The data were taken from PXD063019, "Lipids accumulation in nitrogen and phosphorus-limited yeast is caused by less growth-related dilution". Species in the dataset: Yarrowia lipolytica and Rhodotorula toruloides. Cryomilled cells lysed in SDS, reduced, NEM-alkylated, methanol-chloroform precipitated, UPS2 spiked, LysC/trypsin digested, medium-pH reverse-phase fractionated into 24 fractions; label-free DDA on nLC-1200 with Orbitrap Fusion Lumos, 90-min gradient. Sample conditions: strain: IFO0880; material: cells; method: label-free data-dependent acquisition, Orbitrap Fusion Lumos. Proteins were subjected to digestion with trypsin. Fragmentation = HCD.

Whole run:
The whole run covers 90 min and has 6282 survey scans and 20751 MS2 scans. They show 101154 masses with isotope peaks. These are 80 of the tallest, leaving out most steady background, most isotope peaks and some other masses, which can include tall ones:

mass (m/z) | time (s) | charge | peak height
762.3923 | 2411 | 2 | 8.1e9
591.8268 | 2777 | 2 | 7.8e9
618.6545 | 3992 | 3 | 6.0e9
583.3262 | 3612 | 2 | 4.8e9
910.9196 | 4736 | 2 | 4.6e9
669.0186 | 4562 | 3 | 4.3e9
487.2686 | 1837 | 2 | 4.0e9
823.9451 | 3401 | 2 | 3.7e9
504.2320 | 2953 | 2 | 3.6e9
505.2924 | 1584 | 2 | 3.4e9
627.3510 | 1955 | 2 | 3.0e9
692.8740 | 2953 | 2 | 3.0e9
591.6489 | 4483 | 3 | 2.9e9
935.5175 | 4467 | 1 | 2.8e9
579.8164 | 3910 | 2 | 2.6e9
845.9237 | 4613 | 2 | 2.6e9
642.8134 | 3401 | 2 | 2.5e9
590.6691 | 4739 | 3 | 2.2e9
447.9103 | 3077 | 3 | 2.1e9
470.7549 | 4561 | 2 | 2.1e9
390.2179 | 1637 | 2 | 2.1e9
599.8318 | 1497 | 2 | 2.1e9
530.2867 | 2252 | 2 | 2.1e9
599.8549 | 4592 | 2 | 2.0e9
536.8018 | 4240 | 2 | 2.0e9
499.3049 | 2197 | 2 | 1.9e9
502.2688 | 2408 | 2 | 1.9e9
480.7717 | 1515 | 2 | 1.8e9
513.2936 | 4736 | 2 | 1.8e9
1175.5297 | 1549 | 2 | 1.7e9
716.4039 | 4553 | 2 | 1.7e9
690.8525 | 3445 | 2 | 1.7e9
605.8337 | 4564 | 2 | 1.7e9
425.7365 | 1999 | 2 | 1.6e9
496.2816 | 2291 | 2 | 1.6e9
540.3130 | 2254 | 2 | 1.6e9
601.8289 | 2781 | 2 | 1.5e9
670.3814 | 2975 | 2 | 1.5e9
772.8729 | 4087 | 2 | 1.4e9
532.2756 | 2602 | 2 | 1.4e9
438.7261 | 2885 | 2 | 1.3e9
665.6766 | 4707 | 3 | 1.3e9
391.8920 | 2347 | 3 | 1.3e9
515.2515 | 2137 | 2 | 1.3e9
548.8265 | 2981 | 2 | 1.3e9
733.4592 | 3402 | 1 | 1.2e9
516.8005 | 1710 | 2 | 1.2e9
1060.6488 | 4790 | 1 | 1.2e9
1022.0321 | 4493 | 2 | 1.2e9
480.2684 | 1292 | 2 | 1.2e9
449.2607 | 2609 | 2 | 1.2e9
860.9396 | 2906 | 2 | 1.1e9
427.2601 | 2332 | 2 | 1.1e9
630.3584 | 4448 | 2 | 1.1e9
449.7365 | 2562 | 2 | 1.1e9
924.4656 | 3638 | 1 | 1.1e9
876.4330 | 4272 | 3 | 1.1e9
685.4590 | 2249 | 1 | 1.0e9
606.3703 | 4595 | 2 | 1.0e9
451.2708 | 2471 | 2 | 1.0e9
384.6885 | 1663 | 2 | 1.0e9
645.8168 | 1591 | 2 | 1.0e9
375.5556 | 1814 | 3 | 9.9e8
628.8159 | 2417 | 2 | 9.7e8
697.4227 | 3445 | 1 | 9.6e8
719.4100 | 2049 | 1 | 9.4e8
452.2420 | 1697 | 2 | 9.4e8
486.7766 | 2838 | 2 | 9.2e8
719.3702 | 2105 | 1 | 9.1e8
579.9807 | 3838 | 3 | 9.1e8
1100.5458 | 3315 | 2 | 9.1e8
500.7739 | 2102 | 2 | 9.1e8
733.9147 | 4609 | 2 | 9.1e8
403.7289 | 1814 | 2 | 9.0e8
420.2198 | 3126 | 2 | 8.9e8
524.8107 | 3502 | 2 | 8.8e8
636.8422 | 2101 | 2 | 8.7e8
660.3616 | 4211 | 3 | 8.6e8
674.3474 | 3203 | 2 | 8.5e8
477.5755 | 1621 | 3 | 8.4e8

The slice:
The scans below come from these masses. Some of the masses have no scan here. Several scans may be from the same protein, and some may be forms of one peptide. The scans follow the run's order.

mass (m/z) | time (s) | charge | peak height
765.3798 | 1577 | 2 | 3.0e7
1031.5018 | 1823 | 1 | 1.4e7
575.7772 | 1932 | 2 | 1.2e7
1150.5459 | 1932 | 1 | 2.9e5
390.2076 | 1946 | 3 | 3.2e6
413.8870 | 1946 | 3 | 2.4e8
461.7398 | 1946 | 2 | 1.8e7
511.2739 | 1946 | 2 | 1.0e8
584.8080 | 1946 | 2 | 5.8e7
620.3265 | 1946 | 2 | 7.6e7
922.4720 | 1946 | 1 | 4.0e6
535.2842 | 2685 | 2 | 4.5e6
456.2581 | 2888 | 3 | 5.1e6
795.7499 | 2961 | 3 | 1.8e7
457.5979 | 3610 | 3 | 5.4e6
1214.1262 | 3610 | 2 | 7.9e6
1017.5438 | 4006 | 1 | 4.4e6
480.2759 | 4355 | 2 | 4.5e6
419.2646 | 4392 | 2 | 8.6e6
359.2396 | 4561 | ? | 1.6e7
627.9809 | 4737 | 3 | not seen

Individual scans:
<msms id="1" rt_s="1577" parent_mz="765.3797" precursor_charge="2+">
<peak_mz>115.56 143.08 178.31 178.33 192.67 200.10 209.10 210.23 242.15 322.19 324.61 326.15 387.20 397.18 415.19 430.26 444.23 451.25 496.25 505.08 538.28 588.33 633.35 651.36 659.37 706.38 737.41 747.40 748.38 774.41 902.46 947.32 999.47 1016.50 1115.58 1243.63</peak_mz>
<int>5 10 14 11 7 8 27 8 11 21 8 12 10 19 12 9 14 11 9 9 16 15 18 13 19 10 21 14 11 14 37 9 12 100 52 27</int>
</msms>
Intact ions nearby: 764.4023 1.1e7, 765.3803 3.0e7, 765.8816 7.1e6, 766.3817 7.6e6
Possible identities:
1. AAGSGAVNGADAGTSPVK: 99%
Identified fragments: 430.26 = y4 | 588.33 = y6 | 659.37 = y7 | 774.41 = y8 | 902.46 = y10 | 1016.50 = y11 | 1115.58 = y12 | 1243.63 = y14 | 143.08 = b2 | 200.10 = b3 | 415.19 = b6 | 999.47 = y11-NH3 | 326.15 = b5-H2O | 397.18 = b6-H2O | 496.25 = b7-H2O | 387.20 = a6

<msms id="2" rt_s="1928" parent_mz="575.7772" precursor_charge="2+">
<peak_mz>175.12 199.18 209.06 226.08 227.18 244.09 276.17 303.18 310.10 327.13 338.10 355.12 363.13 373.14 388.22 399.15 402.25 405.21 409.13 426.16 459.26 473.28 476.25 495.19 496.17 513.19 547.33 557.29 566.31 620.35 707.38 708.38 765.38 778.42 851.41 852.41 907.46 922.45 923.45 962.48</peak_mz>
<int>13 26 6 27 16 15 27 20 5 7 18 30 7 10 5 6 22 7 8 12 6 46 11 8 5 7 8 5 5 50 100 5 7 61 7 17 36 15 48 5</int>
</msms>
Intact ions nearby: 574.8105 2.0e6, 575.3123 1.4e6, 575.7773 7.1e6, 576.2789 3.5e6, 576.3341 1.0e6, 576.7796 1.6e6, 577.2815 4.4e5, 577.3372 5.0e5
Possible identities:
1. ENEASFAVQR: 99%
Identified fragments: 175.12 = y1 | 303.18 = y2 | 402.25 = y3 | 473.28 = y4 | 620.35 = y5 | 707.38 = y6 | 778.42 = y7 | 907.46 = y8 | 244.09 = b2 | 373.14 = b3 | 226.08 = b2-H2O | 355.12 = b3-H2O | 426.16 = b4-H2O | 513.19 = b5-H2O | 405.21 = internal SFAV

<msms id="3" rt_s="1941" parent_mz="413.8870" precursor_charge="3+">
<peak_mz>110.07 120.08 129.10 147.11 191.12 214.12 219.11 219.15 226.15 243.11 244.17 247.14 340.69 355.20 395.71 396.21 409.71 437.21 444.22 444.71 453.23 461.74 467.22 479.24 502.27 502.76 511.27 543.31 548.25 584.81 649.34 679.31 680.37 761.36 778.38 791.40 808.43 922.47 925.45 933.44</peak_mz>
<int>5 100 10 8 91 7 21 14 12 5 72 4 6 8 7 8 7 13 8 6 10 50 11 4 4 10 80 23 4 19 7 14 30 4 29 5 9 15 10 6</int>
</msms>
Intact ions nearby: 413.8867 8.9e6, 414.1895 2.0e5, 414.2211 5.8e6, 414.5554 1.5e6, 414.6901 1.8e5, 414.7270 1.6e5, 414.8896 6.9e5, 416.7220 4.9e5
Possible identities:
1. AFVNQHGLEPK: 99%
Identified fragments: 147.11 = y1 | 244.17 = y2 | 543.31 = y5 | 680.37 = y6 | 340.69 = y6(2+) | 808.43 = y7 | 922.47 = y8 | 461.74 = y8(2+) | 511.27 = y9(2+) | 584.81 = y10(2+) | 219.11 = b2 | 129.10 = y1-H2O | 226.15 = y2-H2O | 355.20 = y3-H2O | 791.40 = y7-NH3 | 395.71 = y7-H2O(2+) | 396.21 = y7-NH3(2+) | 453.23 = y8-NH3(2+) | 502.27 = y9-H2O(2+) | 502.76 = y9-NH3(2+) | 191.12 = a2 | 214.12 = internal VN | 219.15 = internal FV-CO | 243.11 = internal NQ | 247.14 = internal FV | 437.21 = internal HGLE | 479.24 = internal VNQH | 110.07 = Imm-H | 120.08 = Imm-F

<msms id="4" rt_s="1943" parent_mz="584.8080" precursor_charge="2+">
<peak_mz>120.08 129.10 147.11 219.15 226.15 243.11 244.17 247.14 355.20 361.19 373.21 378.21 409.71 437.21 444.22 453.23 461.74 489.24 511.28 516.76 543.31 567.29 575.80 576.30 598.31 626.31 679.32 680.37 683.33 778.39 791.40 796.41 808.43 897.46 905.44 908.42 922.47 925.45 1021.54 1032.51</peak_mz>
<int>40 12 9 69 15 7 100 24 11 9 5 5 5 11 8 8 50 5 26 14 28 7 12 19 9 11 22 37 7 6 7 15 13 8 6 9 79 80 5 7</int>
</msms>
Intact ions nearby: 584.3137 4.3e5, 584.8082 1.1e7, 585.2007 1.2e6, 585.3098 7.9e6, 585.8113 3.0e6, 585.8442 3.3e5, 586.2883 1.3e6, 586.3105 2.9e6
Relative to scan 3, the neutral mass is about 71.04 Da lighter. The two peak together, so the shorter may have broken off the longer in the ion source. Shared peaks include that scan's y1, y2, y5, y6, y7, y8, y8(2+) and y9(2+).
Possible identities:
1. FVNQHGLEPK: 99%
Identified fragments: 147.11 = y1 | 244.17 = y2 | 373.21 = y3 | 543.31 = y5 | 680.37 = y6 | 808.43 = y7 | 922.47 = y8 | 461.74 = y8(2+) | 1021.54 = y9 | 511.28 = y9(2+) | 247.14 = b2 | 361.19 = b3 | 489.24 = b4 | 626.31 = b5 | 683.33 = b6 | 796.41 = b7 | 925.45 = b8 | 129.10 = y1-H2O | 226.15 = y2-H2O | 355.20 = y3-H2O | 791.40 = y7-NH3 | 905.44 = y8-NH3 | 453.23 = y8-NH3(2+) | 908.42 = b8-NH3 | 219.15 = a2 | 598.31 = a5 | 897.46 = a8 | 575.80 = precursor-H2O(2+) | 576.30 = precursor-NH3(2+) | 243.11 = internal NQ | 437.21 = internal HGLE | 120.08 = Imm-F

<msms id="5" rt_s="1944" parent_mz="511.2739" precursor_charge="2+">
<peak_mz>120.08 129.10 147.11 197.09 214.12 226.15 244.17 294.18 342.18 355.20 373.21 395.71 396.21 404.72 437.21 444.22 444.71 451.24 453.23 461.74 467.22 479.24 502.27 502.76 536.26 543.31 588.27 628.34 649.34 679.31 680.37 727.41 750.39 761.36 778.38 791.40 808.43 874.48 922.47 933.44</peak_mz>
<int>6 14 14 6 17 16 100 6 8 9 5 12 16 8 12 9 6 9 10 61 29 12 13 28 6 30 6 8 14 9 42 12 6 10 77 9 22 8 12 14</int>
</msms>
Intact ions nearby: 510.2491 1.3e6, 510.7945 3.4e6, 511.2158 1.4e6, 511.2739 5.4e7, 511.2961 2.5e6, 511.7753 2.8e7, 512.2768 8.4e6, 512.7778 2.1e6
Against scan 4, the neutral mass is about 147.07 Da lighter. The two peak together, so the shorter may have broken off the longer in the ion source. Shared peaks include that scan's y1, y2, y3, y5, y6, y7, y8 and y8(2+). Shifted by that mass: that scan's b3 to 214.12 (b2 here), b4 to 342.18 (b3 here), b5 to 479.24 (b4 here), b6 to 536.26 (b5 here), b7 to 649.34 (b6 here).
Possible identities:
1. VNQHGLEPK: 99%
Identified fragments: 147.11 = y1 | 244.17 = y2 | 373.21 = y3 | 543.31 = y5 | 680.37 = y6 | 808.43 = y7 | 404.72 = y7(2+) | 922.47 = y8 | 461.74 = y8(2+) | 214.12 = b2 | 342.18 = b3 | 479.24 = b4 | 536.26 = b5 | 649.34 = b6 | 778.38 = b7 | 129.10 = y1-H2O | 226.15 = y2-H2O | 355.20 = y3-H2O | 791.40 = y7-NH3 | 395.71 = y7-H2O(2+) | 396.21 = y7-NH3(2+) | 453.23 = y8-NH3(2+) | 197.09 = b2-NH3 | 761.36 = b7-NH3 | 451.24 = a4 | 750.39 = a7 | 502.27 = precursor-H2O(2+) | 502.76 = precursor-NH3(2+) | 437.21 = internal HGLE

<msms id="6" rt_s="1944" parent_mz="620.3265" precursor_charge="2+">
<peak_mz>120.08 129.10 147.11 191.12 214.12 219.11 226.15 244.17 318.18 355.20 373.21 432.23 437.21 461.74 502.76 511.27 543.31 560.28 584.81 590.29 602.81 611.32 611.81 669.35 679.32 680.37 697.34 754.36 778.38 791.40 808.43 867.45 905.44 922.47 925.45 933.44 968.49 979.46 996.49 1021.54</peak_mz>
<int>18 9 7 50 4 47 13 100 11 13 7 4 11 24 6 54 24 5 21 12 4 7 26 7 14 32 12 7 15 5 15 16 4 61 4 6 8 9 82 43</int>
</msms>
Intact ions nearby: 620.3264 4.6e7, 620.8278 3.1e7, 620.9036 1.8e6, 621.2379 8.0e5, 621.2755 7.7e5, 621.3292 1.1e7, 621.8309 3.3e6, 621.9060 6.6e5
Same neutral mass as scan 3, in a different charge state and at about the same time. Recurring here: scan 3's y2, y5, y6, y7, y8, y8(2+), y9(2+) and y10(2+).
Possible identities:
1. AFVNQHGLEPK: 99%
Identified fragments: 147.11 = y1 | 244.17 = y2 | 373.21 = y3 | 543.31 = y5 | 680.37 = y6 | 808.43 = y7 | 922.47 = y8 | 461.74 = y8(2+) | 1021.54 = y9 | 511.27 = y9(2+) | 584.81 = y10(2+) | 219.11 = b2 | 318.18 = b3 | 432.23 = b4 | 560.28 = b5 | 697.34 = b6 | 754.36 = b7 | 867.45 = b8 | 996.49 = b9 | 129.10 = y1-H2O | 226.15 = y2-H2O | 355.20 = y3-H2O | 791.40 = y7-NH3 | 905.44 = y8-NH3 | 502.76 = y9-NH3(2+) | 979.46 = b9-NH3 | 191.12 = a2 | 669.35 = a6 | 968.49 = a9 | 611.32 = precursor-H2O(2+) | 611.81 = precursor-NH3(2+) | 214.12 = internal VN | 437.21 = internal HGLE | 120.08 = Imm-F

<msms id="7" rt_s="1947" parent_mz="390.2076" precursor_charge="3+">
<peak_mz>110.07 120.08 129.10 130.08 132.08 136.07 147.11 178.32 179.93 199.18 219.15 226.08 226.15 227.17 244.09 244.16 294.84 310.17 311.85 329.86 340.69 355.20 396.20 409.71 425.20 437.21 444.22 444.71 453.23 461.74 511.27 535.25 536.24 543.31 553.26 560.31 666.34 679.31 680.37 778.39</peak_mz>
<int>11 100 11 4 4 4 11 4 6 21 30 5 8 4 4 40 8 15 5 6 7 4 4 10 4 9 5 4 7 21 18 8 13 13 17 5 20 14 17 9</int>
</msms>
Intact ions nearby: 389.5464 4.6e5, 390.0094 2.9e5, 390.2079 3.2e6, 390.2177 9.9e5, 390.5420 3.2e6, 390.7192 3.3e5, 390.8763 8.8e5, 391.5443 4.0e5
The same neutral mass as scan 4, at another charge and at about the same time. Shared peaks include that scan's y1, y2, y5, y6, y8(2+) and y9(2+).
Possible identities:
1. FVNQHGLEPK: 99%
Identified fragments: 147.11 = y1 | 244.16 = y2 | 543.31 = y5 | 680.37 = y6 | 340.69 = y6(2+) | 461.74 = y8(2+) | 511.27 = y9(2+) | 129.10 = y1-H2O | 130.08 = y1-NH3 | 226.15 = y2-H2O | 355.20 = y3-H2O | 396.20 = y7-NH3(2+) | 453.23 = y8-NH3(2+) | 219.15 = a2 | 437.21 = internal HGLE | 110.07 = Imm-H | 120.08 = Imm-F

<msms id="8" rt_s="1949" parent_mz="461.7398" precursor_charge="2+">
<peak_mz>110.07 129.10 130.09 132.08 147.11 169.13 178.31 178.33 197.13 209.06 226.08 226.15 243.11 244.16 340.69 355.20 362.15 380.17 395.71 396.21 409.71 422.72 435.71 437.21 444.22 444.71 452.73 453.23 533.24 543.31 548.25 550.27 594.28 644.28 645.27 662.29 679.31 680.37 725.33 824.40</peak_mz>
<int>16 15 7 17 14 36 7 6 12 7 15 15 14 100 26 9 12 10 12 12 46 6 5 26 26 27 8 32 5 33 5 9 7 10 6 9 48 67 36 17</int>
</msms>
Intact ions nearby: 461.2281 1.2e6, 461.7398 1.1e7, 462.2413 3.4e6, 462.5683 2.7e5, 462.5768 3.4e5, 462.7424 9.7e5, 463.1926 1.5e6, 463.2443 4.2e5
Compared with scan 5, the neutral mass is about 99.07 Da lighter. The two peak together, so the shorter may have broken off the longer in the ion source. The peaks in common include that scan's y1, y2, y5 and y6. Shifted by that mass: scan 5's b3 to 243.11 (b2 here), b4 to 380.17 (b3 here), b6 to 550.27 (b5 here), b7 to 679.31 (b6 here).
Possible identities:
1. NQHGLEPK: 98%
Identified fragments: 147.11 = y1 | 244.16 = y2 | 543.31 = y5 | 680.37 = y6 | 340.69 = y6(2+) | 243.11 = b2 | 380.17 = b3 | 550.27 = b5 | 679.31 = b6 | 129.10 = y1-H2O | 130.09 = y1-NH3 | 226.15 = y2-H2O | 355.20 = y3-H2O | 395.71 = y7-H2O(2+) | 396.21 = y7-NH3(2+) | 226.08 = b2-NH3 | 362.15 = b3-H2O | 533.24 = b5-NH3 | 662.29 = b6-NH3 | 452.73 = precursor-H2O(2+) | 453.23 = precursor-NH3(2+) | 437.21 = internal HGLE | 110.07 = Imm-H

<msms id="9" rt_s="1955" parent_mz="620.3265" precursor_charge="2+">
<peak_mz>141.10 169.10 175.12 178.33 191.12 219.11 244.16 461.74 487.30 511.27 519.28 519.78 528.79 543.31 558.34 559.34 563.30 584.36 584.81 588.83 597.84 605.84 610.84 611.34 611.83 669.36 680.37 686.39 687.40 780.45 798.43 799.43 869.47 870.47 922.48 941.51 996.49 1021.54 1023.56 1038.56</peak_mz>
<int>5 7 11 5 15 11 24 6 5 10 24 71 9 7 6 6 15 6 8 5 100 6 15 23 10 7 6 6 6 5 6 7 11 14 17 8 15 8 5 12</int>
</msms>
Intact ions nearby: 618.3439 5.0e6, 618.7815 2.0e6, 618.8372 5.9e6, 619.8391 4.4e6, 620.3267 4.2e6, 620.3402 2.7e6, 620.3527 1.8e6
Same precursor as scan 6 and at about the same time. Recurring here: that scan's y2, y5, y6, y8, y8(2+), y9, y9(2+) and y10(2+).
Possible identities:
1. AFVNQHGLEPK: 99%
Identified fragments: 244.16 = y2 | 543.31 = y5 | 680.37 = y6 | 922.48 = y8 | 461.74 = y8(2+) | 1021.54 = y9 | 511.27 = y9(2+) | 584.81 = y10(2+) | 219.11 = b2 | 996.49 = b9 | 191.12 = a2

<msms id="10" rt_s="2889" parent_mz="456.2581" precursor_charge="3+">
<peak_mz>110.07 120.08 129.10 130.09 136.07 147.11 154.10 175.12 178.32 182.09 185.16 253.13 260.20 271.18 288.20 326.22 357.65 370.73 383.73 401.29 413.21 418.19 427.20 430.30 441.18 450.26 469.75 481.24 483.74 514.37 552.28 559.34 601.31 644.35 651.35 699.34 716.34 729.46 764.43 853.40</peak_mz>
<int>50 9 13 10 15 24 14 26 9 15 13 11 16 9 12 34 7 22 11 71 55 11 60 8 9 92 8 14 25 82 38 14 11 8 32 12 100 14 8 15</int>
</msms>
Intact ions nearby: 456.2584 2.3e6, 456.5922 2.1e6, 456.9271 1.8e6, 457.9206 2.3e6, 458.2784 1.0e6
Possible identities:
1. MRELADHLILR: 99%
Identified fragments: 175.12 = y1 | 288.20 = y2 | 401.29 = y3 | 514.37 = y4 | 326.22 = y5(2+) | 383.73 = y6(2+) | 601.31 = b5 | 716.34 = b6 | 853.40 = b7 | 427.20 = b7(2+) | 483.74 = b8(2+) | 271.18 = y2-NH3 | 418.19 = b7-H2O(2+) | 450.26 = precursor-H2O(3+) | 110.07 = Imm-H

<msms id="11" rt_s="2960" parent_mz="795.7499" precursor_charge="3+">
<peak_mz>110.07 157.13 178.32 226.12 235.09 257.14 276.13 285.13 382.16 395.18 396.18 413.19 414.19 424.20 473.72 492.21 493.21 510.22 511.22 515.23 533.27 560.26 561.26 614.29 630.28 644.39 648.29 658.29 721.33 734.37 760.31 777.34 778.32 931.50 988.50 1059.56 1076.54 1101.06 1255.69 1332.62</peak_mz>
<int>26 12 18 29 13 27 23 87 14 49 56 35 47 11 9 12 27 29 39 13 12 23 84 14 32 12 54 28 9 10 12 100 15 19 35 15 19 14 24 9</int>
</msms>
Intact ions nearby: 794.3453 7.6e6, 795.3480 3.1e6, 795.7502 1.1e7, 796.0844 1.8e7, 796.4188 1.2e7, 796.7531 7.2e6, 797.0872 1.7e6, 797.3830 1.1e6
Possible identities:
1. AIPQPDTHAAQPVQSAEPVLTSK: 90%
Identified fragments: 644.39 = y6 | 931.50 = y9 | 1059.56 = y10 | 1255.69 = y12 | 988.50 = y19(2+) | 1101.06 = y21(2+) | 734.37 = y21(3+) | 1076.54 = b21(2+) | 157.13 = a2 | 110.07 = Imm-H

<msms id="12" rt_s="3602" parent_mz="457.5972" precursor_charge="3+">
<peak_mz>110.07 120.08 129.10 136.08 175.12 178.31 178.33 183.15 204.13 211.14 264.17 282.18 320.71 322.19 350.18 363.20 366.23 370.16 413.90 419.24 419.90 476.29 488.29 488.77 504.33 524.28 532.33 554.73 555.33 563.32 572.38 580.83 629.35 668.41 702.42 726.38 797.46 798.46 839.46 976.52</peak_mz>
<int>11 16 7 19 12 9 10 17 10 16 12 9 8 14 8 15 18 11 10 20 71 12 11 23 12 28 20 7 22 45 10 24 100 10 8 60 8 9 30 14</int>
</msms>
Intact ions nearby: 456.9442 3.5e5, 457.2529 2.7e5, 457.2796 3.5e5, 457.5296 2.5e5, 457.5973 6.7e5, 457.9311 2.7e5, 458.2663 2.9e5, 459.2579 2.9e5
Possible identities:
1. LPLAHIYSLTSR: 99%
Identified fragments: 175.12 = y1 | 363.20 = y3 | 476.29 = y4 | 563.32 = y5 | 726.38 = y6 | 839.46 = y7 | 976.52 = y8 | 488.77 = y8(2+) | 524.28 = y9(2+) | 580.83 = y10(2+) | 629.35 = y11(2+) | 419.90 = y11(3+) | 211.14 = b2 | 532.33 = b5 | 555.33 = b10(2+) | 183.15 = a2 | 504.33 = a5 | 282.18 = internal PLA | 322.19 = internal LAH | 419.24 = internal PLAH | 110.07 = Imm-H | 136.08 = Imm-Y

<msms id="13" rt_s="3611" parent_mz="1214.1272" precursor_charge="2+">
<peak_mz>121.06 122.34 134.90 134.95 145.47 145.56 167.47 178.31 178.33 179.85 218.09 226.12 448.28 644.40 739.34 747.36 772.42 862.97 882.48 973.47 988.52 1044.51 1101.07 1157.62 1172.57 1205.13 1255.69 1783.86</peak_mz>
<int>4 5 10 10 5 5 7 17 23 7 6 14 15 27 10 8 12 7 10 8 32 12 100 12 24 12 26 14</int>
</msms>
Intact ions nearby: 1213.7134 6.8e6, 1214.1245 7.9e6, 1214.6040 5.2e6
Compared with scan 11, this peptide measures about 42.01 Da heavier. The peaks in common include scan 11's y6, y12, y19(2+) and y21(2+).
Possible identities:
1. (ac)-AIPQPDTHAAQPVQSAEPVLTSK: 90%
Identified fragments: 448.28 = y4 | 644.40 = y6 | 1255.69 = y12 | 882.48 = y17(2+) | 988.52 = y19(2+) | 1101.07 = y21(2+) | 973.47 = b9 | 1044.51 = b10 | 1172.57 = b11 | 1783.86 = b17 | 747.36 = b7-H2O | 1205.13 = precursor-H2O(2+) | 226.12 = internal PQ

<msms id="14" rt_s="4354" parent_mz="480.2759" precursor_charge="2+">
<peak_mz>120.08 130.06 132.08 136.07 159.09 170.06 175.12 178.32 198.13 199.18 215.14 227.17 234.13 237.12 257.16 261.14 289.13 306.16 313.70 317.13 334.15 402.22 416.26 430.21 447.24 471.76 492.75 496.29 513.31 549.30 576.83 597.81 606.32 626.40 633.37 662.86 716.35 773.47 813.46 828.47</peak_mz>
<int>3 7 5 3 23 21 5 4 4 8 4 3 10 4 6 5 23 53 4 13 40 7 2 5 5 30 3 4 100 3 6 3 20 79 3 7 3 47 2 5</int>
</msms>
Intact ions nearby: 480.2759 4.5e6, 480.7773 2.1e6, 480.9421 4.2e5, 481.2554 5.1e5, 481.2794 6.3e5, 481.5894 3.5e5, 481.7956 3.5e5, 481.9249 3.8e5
Possible identities:
1. WFLPIQR: 99%
Identified fragments: 175.12 = y1 | 416.26 = y3 | 513.31 = y4 | 257.16 = y4(2+) | 626.40 = y5 | 313.70 = y5(2+) | 773.47 = y6 | 334.15 = b2 | 447.24 = b3 | 496.29 = y4-NH3 | 306.16 = a2 | 471.76 = precursor-NH3(2+) | 120.08 = Imm-F | 159.09 = Imm-W

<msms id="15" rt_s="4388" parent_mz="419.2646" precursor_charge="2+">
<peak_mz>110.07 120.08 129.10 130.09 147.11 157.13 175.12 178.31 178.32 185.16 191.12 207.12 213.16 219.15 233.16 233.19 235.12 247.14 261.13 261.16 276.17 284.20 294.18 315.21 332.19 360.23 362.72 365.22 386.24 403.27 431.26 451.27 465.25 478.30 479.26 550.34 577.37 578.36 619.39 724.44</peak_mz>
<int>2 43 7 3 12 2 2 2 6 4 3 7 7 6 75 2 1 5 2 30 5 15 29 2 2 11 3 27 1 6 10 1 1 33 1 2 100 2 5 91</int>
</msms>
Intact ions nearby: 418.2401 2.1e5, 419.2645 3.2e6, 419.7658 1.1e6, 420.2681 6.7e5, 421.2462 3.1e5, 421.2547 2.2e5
Possible identities:
1. IFVLAFK: 99%
Identified fragments: 147.11 = y1 | 294.18 = y2 | 365.22 = y3 | 478.30 = y4 | 577.37 = y5 | 724.44 = y6 | 362.72 = y6(2+) | 261.16 = b2 | 360.23 = b3 | 129.10 = y1-H2O | 130.09 = y1-NH3 | 276.17 = y2-H2O | 233.16 = a2 | 185.16 = internal VL-CO | 213.16 = internal VL | 219.15 = internal FV-CO | 247.14 = internal FV | 284.20 = internal VLA | 332.19 = internal LAF | 431.26 = internal FVLA | 120.08 = Imm-F

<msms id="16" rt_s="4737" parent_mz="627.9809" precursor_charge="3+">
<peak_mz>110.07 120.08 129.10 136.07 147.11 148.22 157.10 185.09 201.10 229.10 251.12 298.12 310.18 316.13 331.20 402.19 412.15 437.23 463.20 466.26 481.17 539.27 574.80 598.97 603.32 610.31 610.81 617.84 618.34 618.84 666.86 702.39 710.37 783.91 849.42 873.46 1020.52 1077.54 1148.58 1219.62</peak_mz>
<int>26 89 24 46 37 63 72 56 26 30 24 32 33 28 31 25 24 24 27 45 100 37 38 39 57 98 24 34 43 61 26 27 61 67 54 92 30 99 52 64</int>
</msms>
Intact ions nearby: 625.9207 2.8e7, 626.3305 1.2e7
Possible identities: no peptide assigned

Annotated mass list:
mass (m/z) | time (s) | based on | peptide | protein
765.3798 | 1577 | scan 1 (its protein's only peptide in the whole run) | AAGSGAVNGADAGTSPVK | SAGA-associated factor 11 (A0A0K3CND7) (rests on one peptide)
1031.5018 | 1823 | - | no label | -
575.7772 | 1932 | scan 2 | ENEASFAVQR | BY PROTMAP: gi|342321557|gb|EGU13490.1| Phophatase 2C family protein [Rhodotorula glutinis ATCC 204091] (A0A0K3CHU4)
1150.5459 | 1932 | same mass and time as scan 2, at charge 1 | ENEASFAVQR | BY PROTMAP: gi|342321557|gb|EGU13490.1| Phophatase 2C family protein [Rhodotorula glutinis ATCC 204091] (A0A0K3CHU4)
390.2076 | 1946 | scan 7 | FVNQHGLEPK | Phosphatidylethanolamine-binding protein PEBP (A0A2T0AI50)
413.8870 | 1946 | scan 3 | AFVNQHGLEPK | Phosphatidylethanolamine-binding protein PEBP (A0A2T0AI50)
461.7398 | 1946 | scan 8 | NQHGLEPK | Phosphatidylethanolamine-binding protein PEBP (A0A2T0AI50)
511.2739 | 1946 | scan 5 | VNQHGLEPK | Phosphatidylethanolamine-binding protein PEBP (A0A2T0AI50)
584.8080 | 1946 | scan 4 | FVNQHGLEPK | Phosphatidylethanolamine-binding protein PEBP (A0A2T0AI50)
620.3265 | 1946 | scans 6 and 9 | AFVNQHGLEPK | Phosphatidylethanolamine-binding protein PEBP (A0A2T0AI50)
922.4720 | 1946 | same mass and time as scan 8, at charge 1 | NQHGLEPK | Phosphatidylethanolamine-binding protein PEBP (A0A2T0AI50)
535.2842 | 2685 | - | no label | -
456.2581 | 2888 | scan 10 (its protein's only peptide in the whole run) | MRELADHLILR | Uncharacterized protein (A0A0K3CUM1) (rests on one peptide)
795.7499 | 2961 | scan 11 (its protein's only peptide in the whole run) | AIPQPDTHAAQPVQSAEPVLTSK | BY PROTMAP: gi|342321613|gb|EGU13546.1| Cys/Met metabolism pyridoxal-phosphate-dependent enzyme [Rhodotorula glutinis ATCC 204091] (A0A0K3CIT8) (rests on one peptide)
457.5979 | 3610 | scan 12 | LPLAHIYSLTSR | Phospholipid/glycerol acyltransferase domain-containing protein (A0A2T0A4C3)
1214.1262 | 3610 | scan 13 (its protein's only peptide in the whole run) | (ac)-AIPQPDTHAAQPVQSAEPVLTSK | BY PROTMAP: gi|342321613|gb|EGU13546.1| Cys/Met metabolism pyridoxal-phosphate-dependent enzyme [Rhodotorula glutinis ATCC 204091] (A0A0K3CIT8) (rests on one peptide)
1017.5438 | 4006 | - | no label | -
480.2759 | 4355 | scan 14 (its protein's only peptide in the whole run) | WFLPIQR | Zn(2)-C6 transcription factor (A0A511KQJ7) (rests on one peptide)
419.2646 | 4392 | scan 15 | IFVLAFK | Phospholipid/glycerol acyltransferase domain-containing protein (A0A2T0A4C3)
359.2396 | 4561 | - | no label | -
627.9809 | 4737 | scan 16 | no label | -

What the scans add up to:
- Scans 3, 4, 5, 6, 7, 8 and 9: 4 peptides of Phosphatidylethanolamine-binding protein PEBP (AAT19DRAFT_8718, A0A2T0AI50). These scans cover residues 318-328 of its 376 residues.
- Scans 12 and 15: 2 peptides of Phospholipid/glycerol acyltransferase domain-containing protein (AAT19DRAFT_16779, A0A2T0A4C3). These scans cover residues 233-239 and 262-273 of its 329 residues.